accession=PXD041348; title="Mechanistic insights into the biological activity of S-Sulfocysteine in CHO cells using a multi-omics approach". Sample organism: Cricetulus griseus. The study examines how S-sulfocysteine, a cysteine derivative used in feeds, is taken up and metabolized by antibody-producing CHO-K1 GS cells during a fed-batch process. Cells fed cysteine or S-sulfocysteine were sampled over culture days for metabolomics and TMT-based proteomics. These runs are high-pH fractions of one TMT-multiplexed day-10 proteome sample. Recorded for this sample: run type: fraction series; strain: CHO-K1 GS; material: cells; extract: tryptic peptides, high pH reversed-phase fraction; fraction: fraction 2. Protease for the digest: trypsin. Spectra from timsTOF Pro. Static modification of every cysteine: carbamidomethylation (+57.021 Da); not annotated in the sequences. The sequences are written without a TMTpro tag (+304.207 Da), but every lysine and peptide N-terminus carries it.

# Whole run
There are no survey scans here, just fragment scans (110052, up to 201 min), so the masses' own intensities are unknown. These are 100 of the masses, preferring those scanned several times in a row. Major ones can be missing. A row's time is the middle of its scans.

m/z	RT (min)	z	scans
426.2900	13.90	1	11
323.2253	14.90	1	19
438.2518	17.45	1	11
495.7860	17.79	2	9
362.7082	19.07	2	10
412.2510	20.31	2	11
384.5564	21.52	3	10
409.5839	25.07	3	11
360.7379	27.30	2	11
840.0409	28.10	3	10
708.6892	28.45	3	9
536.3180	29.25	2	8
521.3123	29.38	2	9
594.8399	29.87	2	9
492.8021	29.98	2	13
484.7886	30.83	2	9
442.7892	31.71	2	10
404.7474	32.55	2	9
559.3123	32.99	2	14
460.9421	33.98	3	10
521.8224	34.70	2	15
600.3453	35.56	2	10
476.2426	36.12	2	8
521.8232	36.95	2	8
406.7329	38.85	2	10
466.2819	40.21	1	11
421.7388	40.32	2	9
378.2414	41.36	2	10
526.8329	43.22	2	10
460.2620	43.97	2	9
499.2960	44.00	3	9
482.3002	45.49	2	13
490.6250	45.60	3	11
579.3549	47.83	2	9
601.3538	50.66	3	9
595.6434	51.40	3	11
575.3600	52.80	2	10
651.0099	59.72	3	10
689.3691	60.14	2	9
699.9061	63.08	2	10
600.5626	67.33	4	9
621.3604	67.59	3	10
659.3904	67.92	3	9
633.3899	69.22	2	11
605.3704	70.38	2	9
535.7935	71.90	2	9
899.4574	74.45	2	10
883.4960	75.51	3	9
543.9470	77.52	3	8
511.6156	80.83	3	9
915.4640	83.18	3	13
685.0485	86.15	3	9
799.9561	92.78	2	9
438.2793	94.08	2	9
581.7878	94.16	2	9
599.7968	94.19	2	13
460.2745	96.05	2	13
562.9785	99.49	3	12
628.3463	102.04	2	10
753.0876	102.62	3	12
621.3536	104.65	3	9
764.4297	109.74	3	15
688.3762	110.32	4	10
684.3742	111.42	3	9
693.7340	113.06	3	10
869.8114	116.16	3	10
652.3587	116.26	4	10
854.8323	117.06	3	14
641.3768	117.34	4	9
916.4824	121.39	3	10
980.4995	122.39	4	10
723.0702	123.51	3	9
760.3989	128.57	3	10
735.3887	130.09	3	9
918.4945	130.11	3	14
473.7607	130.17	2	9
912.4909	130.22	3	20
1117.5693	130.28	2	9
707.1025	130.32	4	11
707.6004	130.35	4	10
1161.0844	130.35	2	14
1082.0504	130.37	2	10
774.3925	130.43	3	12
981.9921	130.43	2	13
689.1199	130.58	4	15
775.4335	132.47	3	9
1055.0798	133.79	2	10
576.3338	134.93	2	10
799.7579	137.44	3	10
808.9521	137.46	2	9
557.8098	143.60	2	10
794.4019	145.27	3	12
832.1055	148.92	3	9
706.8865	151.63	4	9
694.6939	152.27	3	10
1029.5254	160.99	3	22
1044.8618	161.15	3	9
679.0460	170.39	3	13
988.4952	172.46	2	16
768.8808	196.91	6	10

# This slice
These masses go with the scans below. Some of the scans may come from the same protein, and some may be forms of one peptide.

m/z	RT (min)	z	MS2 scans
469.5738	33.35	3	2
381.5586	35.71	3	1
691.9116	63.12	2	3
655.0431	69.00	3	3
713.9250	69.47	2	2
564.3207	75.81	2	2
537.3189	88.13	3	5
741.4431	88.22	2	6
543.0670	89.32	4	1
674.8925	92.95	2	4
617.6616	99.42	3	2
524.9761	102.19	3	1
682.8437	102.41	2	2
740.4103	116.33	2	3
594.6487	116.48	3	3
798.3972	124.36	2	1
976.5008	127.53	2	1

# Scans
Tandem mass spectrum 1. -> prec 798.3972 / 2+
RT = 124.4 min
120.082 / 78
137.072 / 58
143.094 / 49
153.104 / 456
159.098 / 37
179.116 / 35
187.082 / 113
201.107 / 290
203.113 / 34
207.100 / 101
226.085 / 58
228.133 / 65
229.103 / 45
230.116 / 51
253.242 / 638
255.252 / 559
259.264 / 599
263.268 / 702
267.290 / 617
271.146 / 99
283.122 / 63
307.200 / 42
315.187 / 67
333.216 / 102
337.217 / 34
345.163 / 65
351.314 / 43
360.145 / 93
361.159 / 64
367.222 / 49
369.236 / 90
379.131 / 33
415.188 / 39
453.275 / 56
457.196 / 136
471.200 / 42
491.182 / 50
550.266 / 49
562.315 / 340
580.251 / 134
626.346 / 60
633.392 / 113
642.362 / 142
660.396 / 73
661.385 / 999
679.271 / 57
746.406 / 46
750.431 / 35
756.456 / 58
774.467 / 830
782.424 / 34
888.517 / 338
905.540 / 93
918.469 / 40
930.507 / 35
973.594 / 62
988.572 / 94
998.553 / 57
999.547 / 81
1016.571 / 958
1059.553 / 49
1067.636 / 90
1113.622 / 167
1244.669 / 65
Best match: AGEVINQPMMMA 99%
Peak assignments:
* 471.200 = int(NQPM)
* 491.182 = int(PMMM)
* 562.315 = b3
* 633.392 = a4
* 661.385 = b4
* 756.456 = b5-H2O
* 774.467 = b5
* 888.517 = b6
* 988.572 = a7
* 998.553 = b7-H2O
* 999.547 = b7-NH3
* 1016.571 = b7
* 1113.622 = b8
* 1244.669 = b9

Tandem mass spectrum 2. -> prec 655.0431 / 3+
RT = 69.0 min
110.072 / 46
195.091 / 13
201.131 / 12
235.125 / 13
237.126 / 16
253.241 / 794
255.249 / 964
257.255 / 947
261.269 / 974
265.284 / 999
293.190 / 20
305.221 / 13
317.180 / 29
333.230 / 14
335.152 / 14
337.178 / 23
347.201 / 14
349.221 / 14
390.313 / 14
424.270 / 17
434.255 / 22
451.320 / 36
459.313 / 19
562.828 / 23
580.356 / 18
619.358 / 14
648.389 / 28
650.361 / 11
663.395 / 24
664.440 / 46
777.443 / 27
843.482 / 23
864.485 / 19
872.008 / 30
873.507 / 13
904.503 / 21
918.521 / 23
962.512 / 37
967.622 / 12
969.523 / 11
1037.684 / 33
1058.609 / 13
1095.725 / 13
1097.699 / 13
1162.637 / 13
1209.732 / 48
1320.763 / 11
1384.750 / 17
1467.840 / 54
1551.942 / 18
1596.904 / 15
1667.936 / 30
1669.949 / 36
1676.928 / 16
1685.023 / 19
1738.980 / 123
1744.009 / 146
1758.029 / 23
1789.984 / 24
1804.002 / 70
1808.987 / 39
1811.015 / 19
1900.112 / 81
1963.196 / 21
Best match: TLEEQGVTHNVK 90%
Peak assignments:
* 110.072 = immonium H
* 451.320 = y1
* 648.389 = b3
* 664.440 = y3
* 777.443 = b4
* 962.512 = b6
* 1058.609 = y7
* 1162.637 = b8

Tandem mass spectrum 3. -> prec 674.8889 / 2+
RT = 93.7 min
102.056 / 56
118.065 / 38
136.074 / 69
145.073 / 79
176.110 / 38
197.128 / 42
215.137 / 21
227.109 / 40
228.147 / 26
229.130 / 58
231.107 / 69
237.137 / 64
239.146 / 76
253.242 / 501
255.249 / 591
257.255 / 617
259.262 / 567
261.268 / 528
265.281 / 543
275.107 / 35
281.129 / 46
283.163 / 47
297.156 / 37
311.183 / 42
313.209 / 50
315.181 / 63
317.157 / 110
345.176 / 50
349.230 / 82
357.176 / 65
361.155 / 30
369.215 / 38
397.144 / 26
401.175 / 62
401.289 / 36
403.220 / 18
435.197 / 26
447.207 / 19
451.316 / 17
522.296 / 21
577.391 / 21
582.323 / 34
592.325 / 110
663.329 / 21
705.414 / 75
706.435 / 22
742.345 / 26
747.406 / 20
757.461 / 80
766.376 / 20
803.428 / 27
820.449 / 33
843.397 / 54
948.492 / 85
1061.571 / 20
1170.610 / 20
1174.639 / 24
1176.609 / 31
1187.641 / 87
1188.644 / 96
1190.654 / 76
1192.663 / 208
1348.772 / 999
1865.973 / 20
Best match: unidentified

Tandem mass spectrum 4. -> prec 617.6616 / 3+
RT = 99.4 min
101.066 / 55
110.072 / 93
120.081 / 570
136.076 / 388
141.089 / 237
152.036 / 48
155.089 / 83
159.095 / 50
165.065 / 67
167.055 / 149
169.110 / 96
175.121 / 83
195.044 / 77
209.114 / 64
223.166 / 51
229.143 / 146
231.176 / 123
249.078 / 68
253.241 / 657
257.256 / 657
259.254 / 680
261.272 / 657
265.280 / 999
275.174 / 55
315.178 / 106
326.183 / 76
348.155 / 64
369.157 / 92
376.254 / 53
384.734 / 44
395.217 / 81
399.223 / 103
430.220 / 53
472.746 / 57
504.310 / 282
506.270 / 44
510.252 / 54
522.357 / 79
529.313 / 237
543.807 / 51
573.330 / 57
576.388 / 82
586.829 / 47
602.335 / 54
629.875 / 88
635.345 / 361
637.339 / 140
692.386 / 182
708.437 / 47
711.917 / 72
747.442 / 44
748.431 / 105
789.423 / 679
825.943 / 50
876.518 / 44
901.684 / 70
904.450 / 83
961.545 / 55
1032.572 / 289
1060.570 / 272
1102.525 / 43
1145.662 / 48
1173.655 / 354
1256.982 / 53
Best match: AQMLQADPYSVPAR 99%
Peak assignments:
* 136.076 = immonium Y
* 175.121 = y1
* 326.183 = y3-NH3
* 348.155 = int(PYS)
* 376.254 = b1
* 395.217 = y7^2+
* 504.310 = b2
* 529.313 = y5
* 635.345 = b3
* 692.386 = y6
* 748.431 = b4
* 789.423 = y7
* 904.450 = y8

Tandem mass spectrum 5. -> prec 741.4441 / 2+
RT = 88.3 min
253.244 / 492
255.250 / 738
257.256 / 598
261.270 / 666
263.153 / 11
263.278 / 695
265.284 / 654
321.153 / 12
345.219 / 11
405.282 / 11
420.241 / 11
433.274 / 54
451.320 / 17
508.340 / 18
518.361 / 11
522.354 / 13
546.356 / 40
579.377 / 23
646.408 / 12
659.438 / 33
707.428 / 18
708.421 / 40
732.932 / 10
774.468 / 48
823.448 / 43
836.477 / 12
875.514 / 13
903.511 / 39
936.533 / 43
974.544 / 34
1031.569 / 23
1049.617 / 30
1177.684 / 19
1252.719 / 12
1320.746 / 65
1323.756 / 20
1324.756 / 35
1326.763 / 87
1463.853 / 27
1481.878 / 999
Best match: QILDEAGK 90%
Peak assignments:
* 405.282 = a1
* 433.274 = b1
* 451.320 = y1
* 508.340 = y2
* 518.361 = a2
* 546.356 = b2
* 579.377 = y3
* 659.438 = b3
* 708.421 = y4
* 732.932 = p-NH3^2+
* 774.468 = b4
* 823.448 = y5
* 875.514 = a5
* 903.511 = b5
* 936.533 = y6
* 974.544 = b6
* 1031.569 = b7
* 1049.617 = y7
* 1481.878 = p

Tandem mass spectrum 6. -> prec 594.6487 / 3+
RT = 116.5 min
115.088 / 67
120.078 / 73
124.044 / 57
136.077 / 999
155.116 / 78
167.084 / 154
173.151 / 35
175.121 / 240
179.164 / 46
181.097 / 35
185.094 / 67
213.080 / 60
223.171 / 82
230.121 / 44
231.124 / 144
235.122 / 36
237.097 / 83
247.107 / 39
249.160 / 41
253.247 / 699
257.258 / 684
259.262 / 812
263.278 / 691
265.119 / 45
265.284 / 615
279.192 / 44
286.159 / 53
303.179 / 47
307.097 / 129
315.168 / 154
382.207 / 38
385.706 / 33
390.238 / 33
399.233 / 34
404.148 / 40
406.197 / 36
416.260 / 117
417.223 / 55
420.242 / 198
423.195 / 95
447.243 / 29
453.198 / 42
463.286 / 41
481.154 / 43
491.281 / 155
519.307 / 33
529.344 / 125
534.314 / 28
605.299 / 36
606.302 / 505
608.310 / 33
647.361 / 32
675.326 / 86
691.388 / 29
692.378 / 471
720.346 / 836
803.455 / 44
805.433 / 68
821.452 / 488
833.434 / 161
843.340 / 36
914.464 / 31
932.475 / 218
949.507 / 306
Best match: DADNIQEYLLQR 99%
Peak assignments:
* 136.077 = immonium Y
* 175.121 = y1
* 303.179 = y2
* 390.238 = int(YLL)
* 399.233 = y3-NH3
* 406.197 = int(EYL)
* 416.260 = y3
* 420.242 = b1
* 463.286 = a2
* 491.281 = b2
* 529.344 = y4
* 606.302 = b3
* 720.346 = b4
* 803.455 = y6-H2O
* 805.433 = a5
* 821.452 = y6
* 833.434 = b5
* 932.475 = y7-NH3
* 949.507 = y7

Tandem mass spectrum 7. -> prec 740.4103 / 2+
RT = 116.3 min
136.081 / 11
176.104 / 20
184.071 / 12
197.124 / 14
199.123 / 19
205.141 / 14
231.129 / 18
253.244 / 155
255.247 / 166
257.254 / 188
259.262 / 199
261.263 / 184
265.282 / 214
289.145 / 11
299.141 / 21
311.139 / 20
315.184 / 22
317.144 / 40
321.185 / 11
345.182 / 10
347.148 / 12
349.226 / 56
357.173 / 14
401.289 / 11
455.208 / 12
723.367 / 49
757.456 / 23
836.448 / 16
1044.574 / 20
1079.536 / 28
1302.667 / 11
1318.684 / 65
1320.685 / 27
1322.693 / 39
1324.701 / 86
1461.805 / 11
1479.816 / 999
Best match: MSAEINEIIR 90%
Peak assignments:
* 401.289 = y3
* 723.367 = b4
* 757.456 = y6
* 836.448 = b5
* 1044.574 = y9
* 1079.536 = b7
* 1479.816 = p

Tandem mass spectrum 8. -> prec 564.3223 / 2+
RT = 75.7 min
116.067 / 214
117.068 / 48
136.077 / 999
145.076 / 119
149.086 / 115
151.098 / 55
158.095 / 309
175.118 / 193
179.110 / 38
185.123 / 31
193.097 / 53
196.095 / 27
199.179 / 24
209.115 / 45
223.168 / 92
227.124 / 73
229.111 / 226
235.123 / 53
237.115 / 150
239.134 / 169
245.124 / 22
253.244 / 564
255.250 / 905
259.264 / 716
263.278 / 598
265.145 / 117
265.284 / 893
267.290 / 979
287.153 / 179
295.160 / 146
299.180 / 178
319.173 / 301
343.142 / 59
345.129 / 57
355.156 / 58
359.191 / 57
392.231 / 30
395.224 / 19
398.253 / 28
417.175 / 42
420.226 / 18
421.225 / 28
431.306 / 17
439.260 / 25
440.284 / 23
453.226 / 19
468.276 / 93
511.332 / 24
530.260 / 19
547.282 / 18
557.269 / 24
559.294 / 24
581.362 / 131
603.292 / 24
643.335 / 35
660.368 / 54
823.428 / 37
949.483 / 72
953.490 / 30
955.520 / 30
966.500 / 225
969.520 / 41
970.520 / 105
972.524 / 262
Best match: not identified

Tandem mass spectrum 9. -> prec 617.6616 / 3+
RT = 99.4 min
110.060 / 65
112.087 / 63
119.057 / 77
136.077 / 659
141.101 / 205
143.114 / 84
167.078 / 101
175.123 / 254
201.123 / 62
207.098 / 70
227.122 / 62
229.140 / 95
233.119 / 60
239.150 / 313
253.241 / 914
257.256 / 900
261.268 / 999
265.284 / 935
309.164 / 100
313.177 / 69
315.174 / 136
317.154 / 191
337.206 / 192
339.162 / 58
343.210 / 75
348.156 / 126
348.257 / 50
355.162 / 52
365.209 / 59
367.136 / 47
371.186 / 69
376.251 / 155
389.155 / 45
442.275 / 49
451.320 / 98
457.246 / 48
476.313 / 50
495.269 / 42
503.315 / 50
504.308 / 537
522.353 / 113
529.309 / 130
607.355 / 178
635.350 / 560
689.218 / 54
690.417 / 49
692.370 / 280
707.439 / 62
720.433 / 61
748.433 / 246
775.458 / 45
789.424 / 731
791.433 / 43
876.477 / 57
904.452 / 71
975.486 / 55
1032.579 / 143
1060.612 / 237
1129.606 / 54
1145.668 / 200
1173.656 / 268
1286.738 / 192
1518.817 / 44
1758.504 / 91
The same precursor as scan 4 and at about the same time. Recurring here: scan 4's b1, b2, b3, b4, y5, y6, y7 and y8.
Best match: AQMLQADPYSVPAR 99%
Peak assignments:
* 112.087 = immonium R-NH3
* 136.077 = immonium Y
* 343.210 = y3
* 348.156 = int(PYS)
* 348.257 = a1
* 376.251 = b1
* 442.275 = y4
* 476.313 = a2
* 504.308 = b2
* 529.309 = y5
* 607.355 = a3
* 635.350 = b3
* 692.370 = y6
* 748.433 = b4
* 789.424 = y7
* 904.452 = y8
* 975.486 = y9

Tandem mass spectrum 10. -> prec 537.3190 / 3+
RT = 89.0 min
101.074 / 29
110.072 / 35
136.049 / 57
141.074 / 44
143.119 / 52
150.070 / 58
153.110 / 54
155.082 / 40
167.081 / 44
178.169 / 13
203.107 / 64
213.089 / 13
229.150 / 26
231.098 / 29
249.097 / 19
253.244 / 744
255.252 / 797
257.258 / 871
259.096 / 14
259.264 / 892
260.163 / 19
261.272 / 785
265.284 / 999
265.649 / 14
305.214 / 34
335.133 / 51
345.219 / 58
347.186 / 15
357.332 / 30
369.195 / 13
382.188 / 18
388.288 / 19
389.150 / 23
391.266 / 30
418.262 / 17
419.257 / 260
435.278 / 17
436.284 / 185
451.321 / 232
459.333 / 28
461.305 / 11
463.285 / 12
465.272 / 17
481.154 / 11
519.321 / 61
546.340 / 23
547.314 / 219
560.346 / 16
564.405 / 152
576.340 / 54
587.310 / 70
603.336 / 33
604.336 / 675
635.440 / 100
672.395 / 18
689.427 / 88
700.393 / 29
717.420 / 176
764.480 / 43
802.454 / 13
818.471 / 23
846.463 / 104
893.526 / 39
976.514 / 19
Best match: NQGIEEALK 99%
Peak assignments:
* 305.214 = intact tag
* 391.266 = a1
* 419.257 = b1
* 451.321 = y1
* 519.321 = a2
* 547.314 = b2
* 564.405 = y2
* 576.340 = a3
* 587.310 = b3-NH3
* 604.336 = b3
* 635.440 = y3
* 689.427 = a4
* 700.393 = b4-NH3
* 717.420 = b4
* 764.480 = y4
* 818.471 = a5
* 846.463 = b5
* 893.526 = y5

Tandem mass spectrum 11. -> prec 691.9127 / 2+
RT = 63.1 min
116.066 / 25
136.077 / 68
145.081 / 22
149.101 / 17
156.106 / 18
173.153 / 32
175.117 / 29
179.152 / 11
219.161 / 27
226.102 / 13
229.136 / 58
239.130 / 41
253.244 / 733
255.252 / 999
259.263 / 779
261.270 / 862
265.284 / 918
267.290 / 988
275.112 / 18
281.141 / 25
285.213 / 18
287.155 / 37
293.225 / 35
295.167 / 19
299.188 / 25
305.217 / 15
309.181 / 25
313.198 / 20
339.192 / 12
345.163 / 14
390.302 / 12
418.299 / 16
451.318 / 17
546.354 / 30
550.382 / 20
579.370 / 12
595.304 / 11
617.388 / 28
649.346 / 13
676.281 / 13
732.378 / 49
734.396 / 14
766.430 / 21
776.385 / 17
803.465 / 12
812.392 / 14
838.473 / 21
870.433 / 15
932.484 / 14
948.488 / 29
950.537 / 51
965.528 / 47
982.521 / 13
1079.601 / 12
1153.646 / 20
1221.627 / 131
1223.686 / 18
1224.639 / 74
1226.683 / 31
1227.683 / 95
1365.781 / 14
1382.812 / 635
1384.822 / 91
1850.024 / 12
Best match: IQAGEEK 90%
Peak assignments:
* 390.302 = a1
* 418.299 = b1
* 451.318 = y1
* 546.354 = b2
* 617.388 = b3
* 766.430 = y4
* 803.465 = b5
* 932.484 = b6
* 948.488 = y6-NH3
* 965.528 = y6
* 1382.812 = p

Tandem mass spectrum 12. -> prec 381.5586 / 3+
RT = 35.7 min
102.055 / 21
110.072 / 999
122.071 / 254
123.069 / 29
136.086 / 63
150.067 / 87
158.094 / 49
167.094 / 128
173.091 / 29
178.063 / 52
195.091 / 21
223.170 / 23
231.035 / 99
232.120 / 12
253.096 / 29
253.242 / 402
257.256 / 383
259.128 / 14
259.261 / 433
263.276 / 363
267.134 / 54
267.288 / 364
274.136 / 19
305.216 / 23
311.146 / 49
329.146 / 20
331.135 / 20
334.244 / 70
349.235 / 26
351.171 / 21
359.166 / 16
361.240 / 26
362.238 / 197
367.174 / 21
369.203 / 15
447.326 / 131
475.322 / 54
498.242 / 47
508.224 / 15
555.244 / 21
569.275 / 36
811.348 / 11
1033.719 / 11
Best match: GLVAEGHR 98%
Peak assignments:
* 102.055 = immonium E
* 110.072 = immonium H
* 158.094 = y1-NH3
* 305.216 = intact tag
* 334.244 = a1
* 362.238 = b1
* 369.203 = y3
* 447.326 = a2
* 475.322 = b2
* 498.242 = y4
* 569.275 = y5

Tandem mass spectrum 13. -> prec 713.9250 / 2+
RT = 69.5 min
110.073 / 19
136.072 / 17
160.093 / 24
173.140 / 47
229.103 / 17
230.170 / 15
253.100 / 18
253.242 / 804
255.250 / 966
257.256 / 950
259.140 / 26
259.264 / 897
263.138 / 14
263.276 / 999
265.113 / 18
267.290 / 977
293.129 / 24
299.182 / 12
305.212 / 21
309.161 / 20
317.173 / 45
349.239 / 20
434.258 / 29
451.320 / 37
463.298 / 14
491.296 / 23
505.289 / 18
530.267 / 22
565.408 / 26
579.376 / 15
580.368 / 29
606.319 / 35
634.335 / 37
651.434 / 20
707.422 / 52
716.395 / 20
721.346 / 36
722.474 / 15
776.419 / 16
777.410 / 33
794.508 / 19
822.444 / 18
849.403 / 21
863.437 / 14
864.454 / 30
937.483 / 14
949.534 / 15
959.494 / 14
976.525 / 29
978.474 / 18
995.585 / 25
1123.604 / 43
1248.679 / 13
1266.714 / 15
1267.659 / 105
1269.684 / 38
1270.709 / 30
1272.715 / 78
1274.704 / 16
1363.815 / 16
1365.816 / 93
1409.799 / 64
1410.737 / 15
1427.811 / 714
Best match: EAEAASIK 90%
Peak assignments:
* 305.212 = intact tag
* 434.258 = b1
* 451.320 = y1
* 505.289 = b2
* 634.335 = b3
* 651.434 = y3
* 722.474 = y4
* 776.419 = b5
* 863.437 = b6
* 976.525 = b7

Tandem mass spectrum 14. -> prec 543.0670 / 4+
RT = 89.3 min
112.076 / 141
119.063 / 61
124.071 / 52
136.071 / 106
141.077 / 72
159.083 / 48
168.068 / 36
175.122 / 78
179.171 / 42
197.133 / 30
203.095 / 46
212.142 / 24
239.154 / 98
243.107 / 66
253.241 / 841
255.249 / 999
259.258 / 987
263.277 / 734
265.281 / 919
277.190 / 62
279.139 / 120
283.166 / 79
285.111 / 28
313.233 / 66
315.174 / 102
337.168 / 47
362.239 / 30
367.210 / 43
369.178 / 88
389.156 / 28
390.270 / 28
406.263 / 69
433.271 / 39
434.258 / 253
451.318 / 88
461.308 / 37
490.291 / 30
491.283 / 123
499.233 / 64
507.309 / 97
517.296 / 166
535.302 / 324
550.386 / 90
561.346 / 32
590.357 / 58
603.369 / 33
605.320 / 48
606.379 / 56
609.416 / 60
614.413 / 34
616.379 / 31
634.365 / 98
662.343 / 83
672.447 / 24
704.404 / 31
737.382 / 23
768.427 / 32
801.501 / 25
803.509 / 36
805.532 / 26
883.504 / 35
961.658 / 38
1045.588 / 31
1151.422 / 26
Best match: ETVQTTEDQILKR 99%
Peak assignments:
* 175.122 = y1
* 406.263 = a1
* 434.258 = b1
* 507.309 = a2
* 517.296 = b2-H2O
* 535.302 = b2
* 603.369 = y7^2+
* 606.379 = a3
* 634.365 = b3
* 704.404 = y9^2+
* 768.427 = y10^2+
* 961.658 = y5

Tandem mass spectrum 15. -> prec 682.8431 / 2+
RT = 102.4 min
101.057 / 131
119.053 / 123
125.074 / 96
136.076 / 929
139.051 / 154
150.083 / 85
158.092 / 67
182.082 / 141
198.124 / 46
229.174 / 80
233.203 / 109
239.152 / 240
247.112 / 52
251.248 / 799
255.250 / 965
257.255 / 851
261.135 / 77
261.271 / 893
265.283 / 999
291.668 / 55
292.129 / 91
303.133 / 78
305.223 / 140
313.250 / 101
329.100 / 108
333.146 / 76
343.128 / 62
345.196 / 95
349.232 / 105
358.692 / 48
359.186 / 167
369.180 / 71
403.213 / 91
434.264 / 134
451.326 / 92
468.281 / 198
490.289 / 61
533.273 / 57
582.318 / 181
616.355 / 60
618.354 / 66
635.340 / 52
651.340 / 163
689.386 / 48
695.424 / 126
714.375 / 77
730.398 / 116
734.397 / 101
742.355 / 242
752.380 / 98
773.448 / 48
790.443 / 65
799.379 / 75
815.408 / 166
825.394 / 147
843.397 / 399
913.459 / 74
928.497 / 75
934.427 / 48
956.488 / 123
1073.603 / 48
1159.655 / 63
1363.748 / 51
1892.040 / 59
Best match: YNCTIVQY 99%
Peak assignments:
* 136.076 = immonium Y
* 182.082 = y1
* 292.129 = y2-H2O
* 468.281 = b1
* 582.318 = b2
* 742.355 = b3
* 815.408 = a4
* 825.394 = b4-H2O
* 843.397 = b4
* 928.497 = a5
* 956.488 = b5

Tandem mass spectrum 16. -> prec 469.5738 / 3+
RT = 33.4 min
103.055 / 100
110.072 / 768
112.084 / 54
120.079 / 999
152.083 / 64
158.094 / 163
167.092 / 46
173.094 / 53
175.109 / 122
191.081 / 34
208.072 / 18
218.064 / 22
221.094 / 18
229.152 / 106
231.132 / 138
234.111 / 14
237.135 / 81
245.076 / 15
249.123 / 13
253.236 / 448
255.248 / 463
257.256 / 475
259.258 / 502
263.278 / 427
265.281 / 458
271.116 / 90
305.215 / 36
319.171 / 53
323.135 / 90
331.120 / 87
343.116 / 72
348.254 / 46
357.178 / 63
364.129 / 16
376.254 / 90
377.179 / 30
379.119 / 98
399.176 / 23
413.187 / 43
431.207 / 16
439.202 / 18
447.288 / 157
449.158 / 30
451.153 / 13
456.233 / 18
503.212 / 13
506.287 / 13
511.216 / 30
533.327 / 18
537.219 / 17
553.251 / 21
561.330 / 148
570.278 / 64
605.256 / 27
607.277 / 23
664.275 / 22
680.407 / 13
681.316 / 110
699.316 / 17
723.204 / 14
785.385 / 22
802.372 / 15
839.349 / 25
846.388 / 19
Best match: AANFENHSGR 99%
Peak assignments:
* 110.072 = immonium H
* 120.079 = immonium F
* 158.094 = y1-NH3
* 305.215 = intact tag
* 319.171 = y3
* 348.254 = a1
* 376.254 = b1
* 439.202 = y4-NH3
* 447.288 = b2
* 456.233 = y4
* 533.327 = a3
* 553.251 = y5-NH3
* 561.330 = b3
* 570.278 = y5
* 681.316 = y6-H2O
* 699.316 = y6
* 846.388 = y7

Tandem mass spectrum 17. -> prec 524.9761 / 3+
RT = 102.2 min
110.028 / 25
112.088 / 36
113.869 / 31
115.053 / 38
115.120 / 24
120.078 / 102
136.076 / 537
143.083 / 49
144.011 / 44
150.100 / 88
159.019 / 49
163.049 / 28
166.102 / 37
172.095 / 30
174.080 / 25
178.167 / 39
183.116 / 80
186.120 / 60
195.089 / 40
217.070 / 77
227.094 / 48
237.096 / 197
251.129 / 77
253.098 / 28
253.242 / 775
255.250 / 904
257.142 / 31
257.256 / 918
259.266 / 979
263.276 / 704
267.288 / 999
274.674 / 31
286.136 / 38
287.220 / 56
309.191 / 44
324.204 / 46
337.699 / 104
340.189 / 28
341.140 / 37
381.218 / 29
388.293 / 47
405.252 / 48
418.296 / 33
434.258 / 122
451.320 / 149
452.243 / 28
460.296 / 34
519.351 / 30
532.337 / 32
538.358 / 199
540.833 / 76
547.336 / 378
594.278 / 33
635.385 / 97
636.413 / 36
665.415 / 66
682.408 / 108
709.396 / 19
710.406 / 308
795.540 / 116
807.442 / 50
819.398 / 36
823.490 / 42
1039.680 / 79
Best match: ELYIDPSK 99%
Peak assignments:
* 136.076 = immonium Y
* 434.258 = b1
* 451.320 = y1
* 519.351 = a2
* 538.358 = y2
* 682.408 = a3
* 710.406 = b3
* 823.490 = b4

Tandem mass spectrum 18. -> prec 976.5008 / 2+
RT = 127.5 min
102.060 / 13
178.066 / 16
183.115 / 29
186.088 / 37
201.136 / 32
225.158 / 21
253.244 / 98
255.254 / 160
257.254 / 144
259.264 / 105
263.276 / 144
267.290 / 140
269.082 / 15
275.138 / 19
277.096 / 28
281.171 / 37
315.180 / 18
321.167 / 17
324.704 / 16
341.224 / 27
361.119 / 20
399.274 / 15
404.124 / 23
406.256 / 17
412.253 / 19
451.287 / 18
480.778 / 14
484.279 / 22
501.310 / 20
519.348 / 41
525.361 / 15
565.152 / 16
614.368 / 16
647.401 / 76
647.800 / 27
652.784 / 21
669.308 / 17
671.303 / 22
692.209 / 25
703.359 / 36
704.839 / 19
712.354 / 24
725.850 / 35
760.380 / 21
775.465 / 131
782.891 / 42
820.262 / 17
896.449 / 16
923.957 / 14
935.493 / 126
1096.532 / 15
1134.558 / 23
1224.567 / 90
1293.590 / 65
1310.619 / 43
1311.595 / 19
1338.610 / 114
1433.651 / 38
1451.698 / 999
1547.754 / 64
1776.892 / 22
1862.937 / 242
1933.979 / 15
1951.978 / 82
Best match: TIQQCCENILLNAA 99%
Peak assignments:
* 186.088 = int(NA)
* 275.138 = y3
* 404.124 = int(CEN)
* 406.256 = b1
* 412.253 = int(LLNA)
* 484.279 = y5-NH3
* 501.310 = y5
* 519.348 = b2
* 647.401 = b3
* 775.465 = b4
* 935.493 = b5
* 1224.567 = b7
* 1310.619 = a8
* 1338.610 = b8
* 1433.651 = y12
* 1451.698 = b9
* 1547.754 = b10-NH3
* 1862.937 = b13
* 1951.978 = p

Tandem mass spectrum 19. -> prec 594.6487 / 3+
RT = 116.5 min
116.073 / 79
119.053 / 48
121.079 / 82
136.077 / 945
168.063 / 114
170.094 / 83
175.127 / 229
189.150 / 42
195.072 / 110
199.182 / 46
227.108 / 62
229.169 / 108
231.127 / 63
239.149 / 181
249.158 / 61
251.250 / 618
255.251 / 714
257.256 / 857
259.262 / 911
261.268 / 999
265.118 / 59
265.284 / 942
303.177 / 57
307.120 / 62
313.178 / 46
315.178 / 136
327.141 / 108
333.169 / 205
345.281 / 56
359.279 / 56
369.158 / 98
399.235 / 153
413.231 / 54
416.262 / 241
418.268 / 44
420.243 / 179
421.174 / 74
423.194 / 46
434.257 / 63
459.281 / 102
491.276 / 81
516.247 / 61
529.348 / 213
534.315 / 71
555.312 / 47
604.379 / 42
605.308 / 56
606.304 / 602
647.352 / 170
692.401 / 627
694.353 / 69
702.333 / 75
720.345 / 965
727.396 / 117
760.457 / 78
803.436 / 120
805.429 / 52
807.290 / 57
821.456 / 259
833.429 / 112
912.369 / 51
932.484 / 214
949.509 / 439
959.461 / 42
The same precursor as scan 6 and at about the same time. The peaks in common include scan 6's b3, b4, b5, y2, y3, y4, y6 and y7.
Best match: DADNIQEYLLQR 99%
Peak assignments:
* 136.077 = immonium Y
* 303.177 = y2
* 399.235 = y3-NH3
* 416.262 = y3
* 420.243 = b1
* 421.174 = int(QEY)
* 491.276 = b2
* 529.348 = y4
* 606.304 = b3
* 692.401 = y5
* 702.333 = b4-H2O
* 720.345 = b4
* 803.436 = y6-H2O
* 821.456 = y6
* 833.429 = b5
* 932.484 = y7-NH3
* 949.509 = y7

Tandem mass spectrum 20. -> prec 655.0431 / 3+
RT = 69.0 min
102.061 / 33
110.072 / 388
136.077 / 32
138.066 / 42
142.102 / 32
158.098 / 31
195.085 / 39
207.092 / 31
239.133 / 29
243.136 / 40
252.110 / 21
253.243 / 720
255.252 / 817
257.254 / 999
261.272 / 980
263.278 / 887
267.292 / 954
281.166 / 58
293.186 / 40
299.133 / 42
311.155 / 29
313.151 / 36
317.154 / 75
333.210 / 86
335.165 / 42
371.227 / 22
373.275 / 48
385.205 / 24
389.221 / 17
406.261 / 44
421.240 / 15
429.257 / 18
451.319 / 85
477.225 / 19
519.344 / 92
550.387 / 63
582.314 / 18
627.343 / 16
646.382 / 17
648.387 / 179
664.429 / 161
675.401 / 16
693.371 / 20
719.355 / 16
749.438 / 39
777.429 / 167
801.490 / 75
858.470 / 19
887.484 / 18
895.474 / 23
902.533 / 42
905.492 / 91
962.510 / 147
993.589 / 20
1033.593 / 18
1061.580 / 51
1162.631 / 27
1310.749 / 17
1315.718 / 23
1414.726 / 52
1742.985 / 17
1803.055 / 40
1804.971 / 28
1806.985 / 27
Same precursor as scan 2 and at about the same time. Shared peaks include scan 2's b3, b4, b6, b8, y1 and y3.
Best match: TLEEQGVTHNVK 99%
Peak assignments:
* 110.072 = immonium H
* 406.261 = b1
* 451.319 = y1
* 519.344 = b2
* 550.387 = y2
* 648.387 = b3
* 664.429 = y3
* 749.438 = a4
* 777.429 = b4
* 801.490 = y4
* 887.484 = b5-H2O
* 902.533 = y5
* 905.492 = b5
* 962.510 = b6
* 1061.580 = b7
* 1162.631 = b8
* 1315.718 = y9

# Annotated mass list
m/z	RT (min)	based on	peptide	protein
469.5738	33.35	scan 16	AANFENHSGR	Vcl
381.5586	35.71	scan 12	GLVAEGHR	Vcl
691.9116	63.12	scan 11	IQAGEEK	Arachidonate--CoA ligase (G3I9Y6)
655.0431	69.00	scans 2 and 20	TLEEQGVTHNVK	Nub1
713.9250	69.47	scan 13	EAEAASIK	Vcl
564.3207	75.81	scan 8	unknown	-
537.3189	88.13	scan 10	NQGIEEALK	Vcl
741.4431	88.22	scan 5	QILDEAGK	Vcl
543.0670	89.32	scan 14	ETVQTTEDQILKR	Vcl
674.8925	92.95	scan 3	unknown	-
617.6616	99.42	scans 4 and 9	AQMLQADPYSVPAR	Vcl
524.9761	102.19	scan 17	ELYIDPSK	Nub1
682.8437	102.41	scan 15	YNCTIVQY	Arachidonate--CoA ligase (G3I9Y6)
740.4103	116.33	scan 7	MSAEINEIIR	Vcl
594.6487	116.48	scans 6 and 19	DADNIQEYLLQR	Npepps
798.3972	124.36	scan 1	AGEVINQPMMMA	Vcl
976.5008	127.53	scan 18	TIQQCCENILLNAA	Npepps

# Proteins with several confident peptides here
- Scans 1, 4, 5, 7, 9, 10, 12, 13, 14 and 16: 9 peptides of Vinculin (Vcl, A0A8C2MQX8). These scans cover residues 60-72, 92-105, 220-228, 237-246, 301-308, 521-528, 630-639, 890-901 and 1108-1115 of its 1134 residues.
- Scans 2, 17 and 20: 2 peptides of NEDD8 ultimate buster 1 (Nub1, A0A8C2MF37). These scans cover residues 165-176 and 393-400 of its 636 residues.
- Scans 6, 18 and 19: 2 peptides of Aminopeptidase (Npepps, A0A8C2LKI6). These scans cover residues 884-897 and 902-913 of its 920 residues.
- Scans 11 and 15: 2 peptides of Arachidonate--CoA ligase (I79_020398, G3I9Y6). These scans cover residues 326-333 and 636-642 of its 643 residues.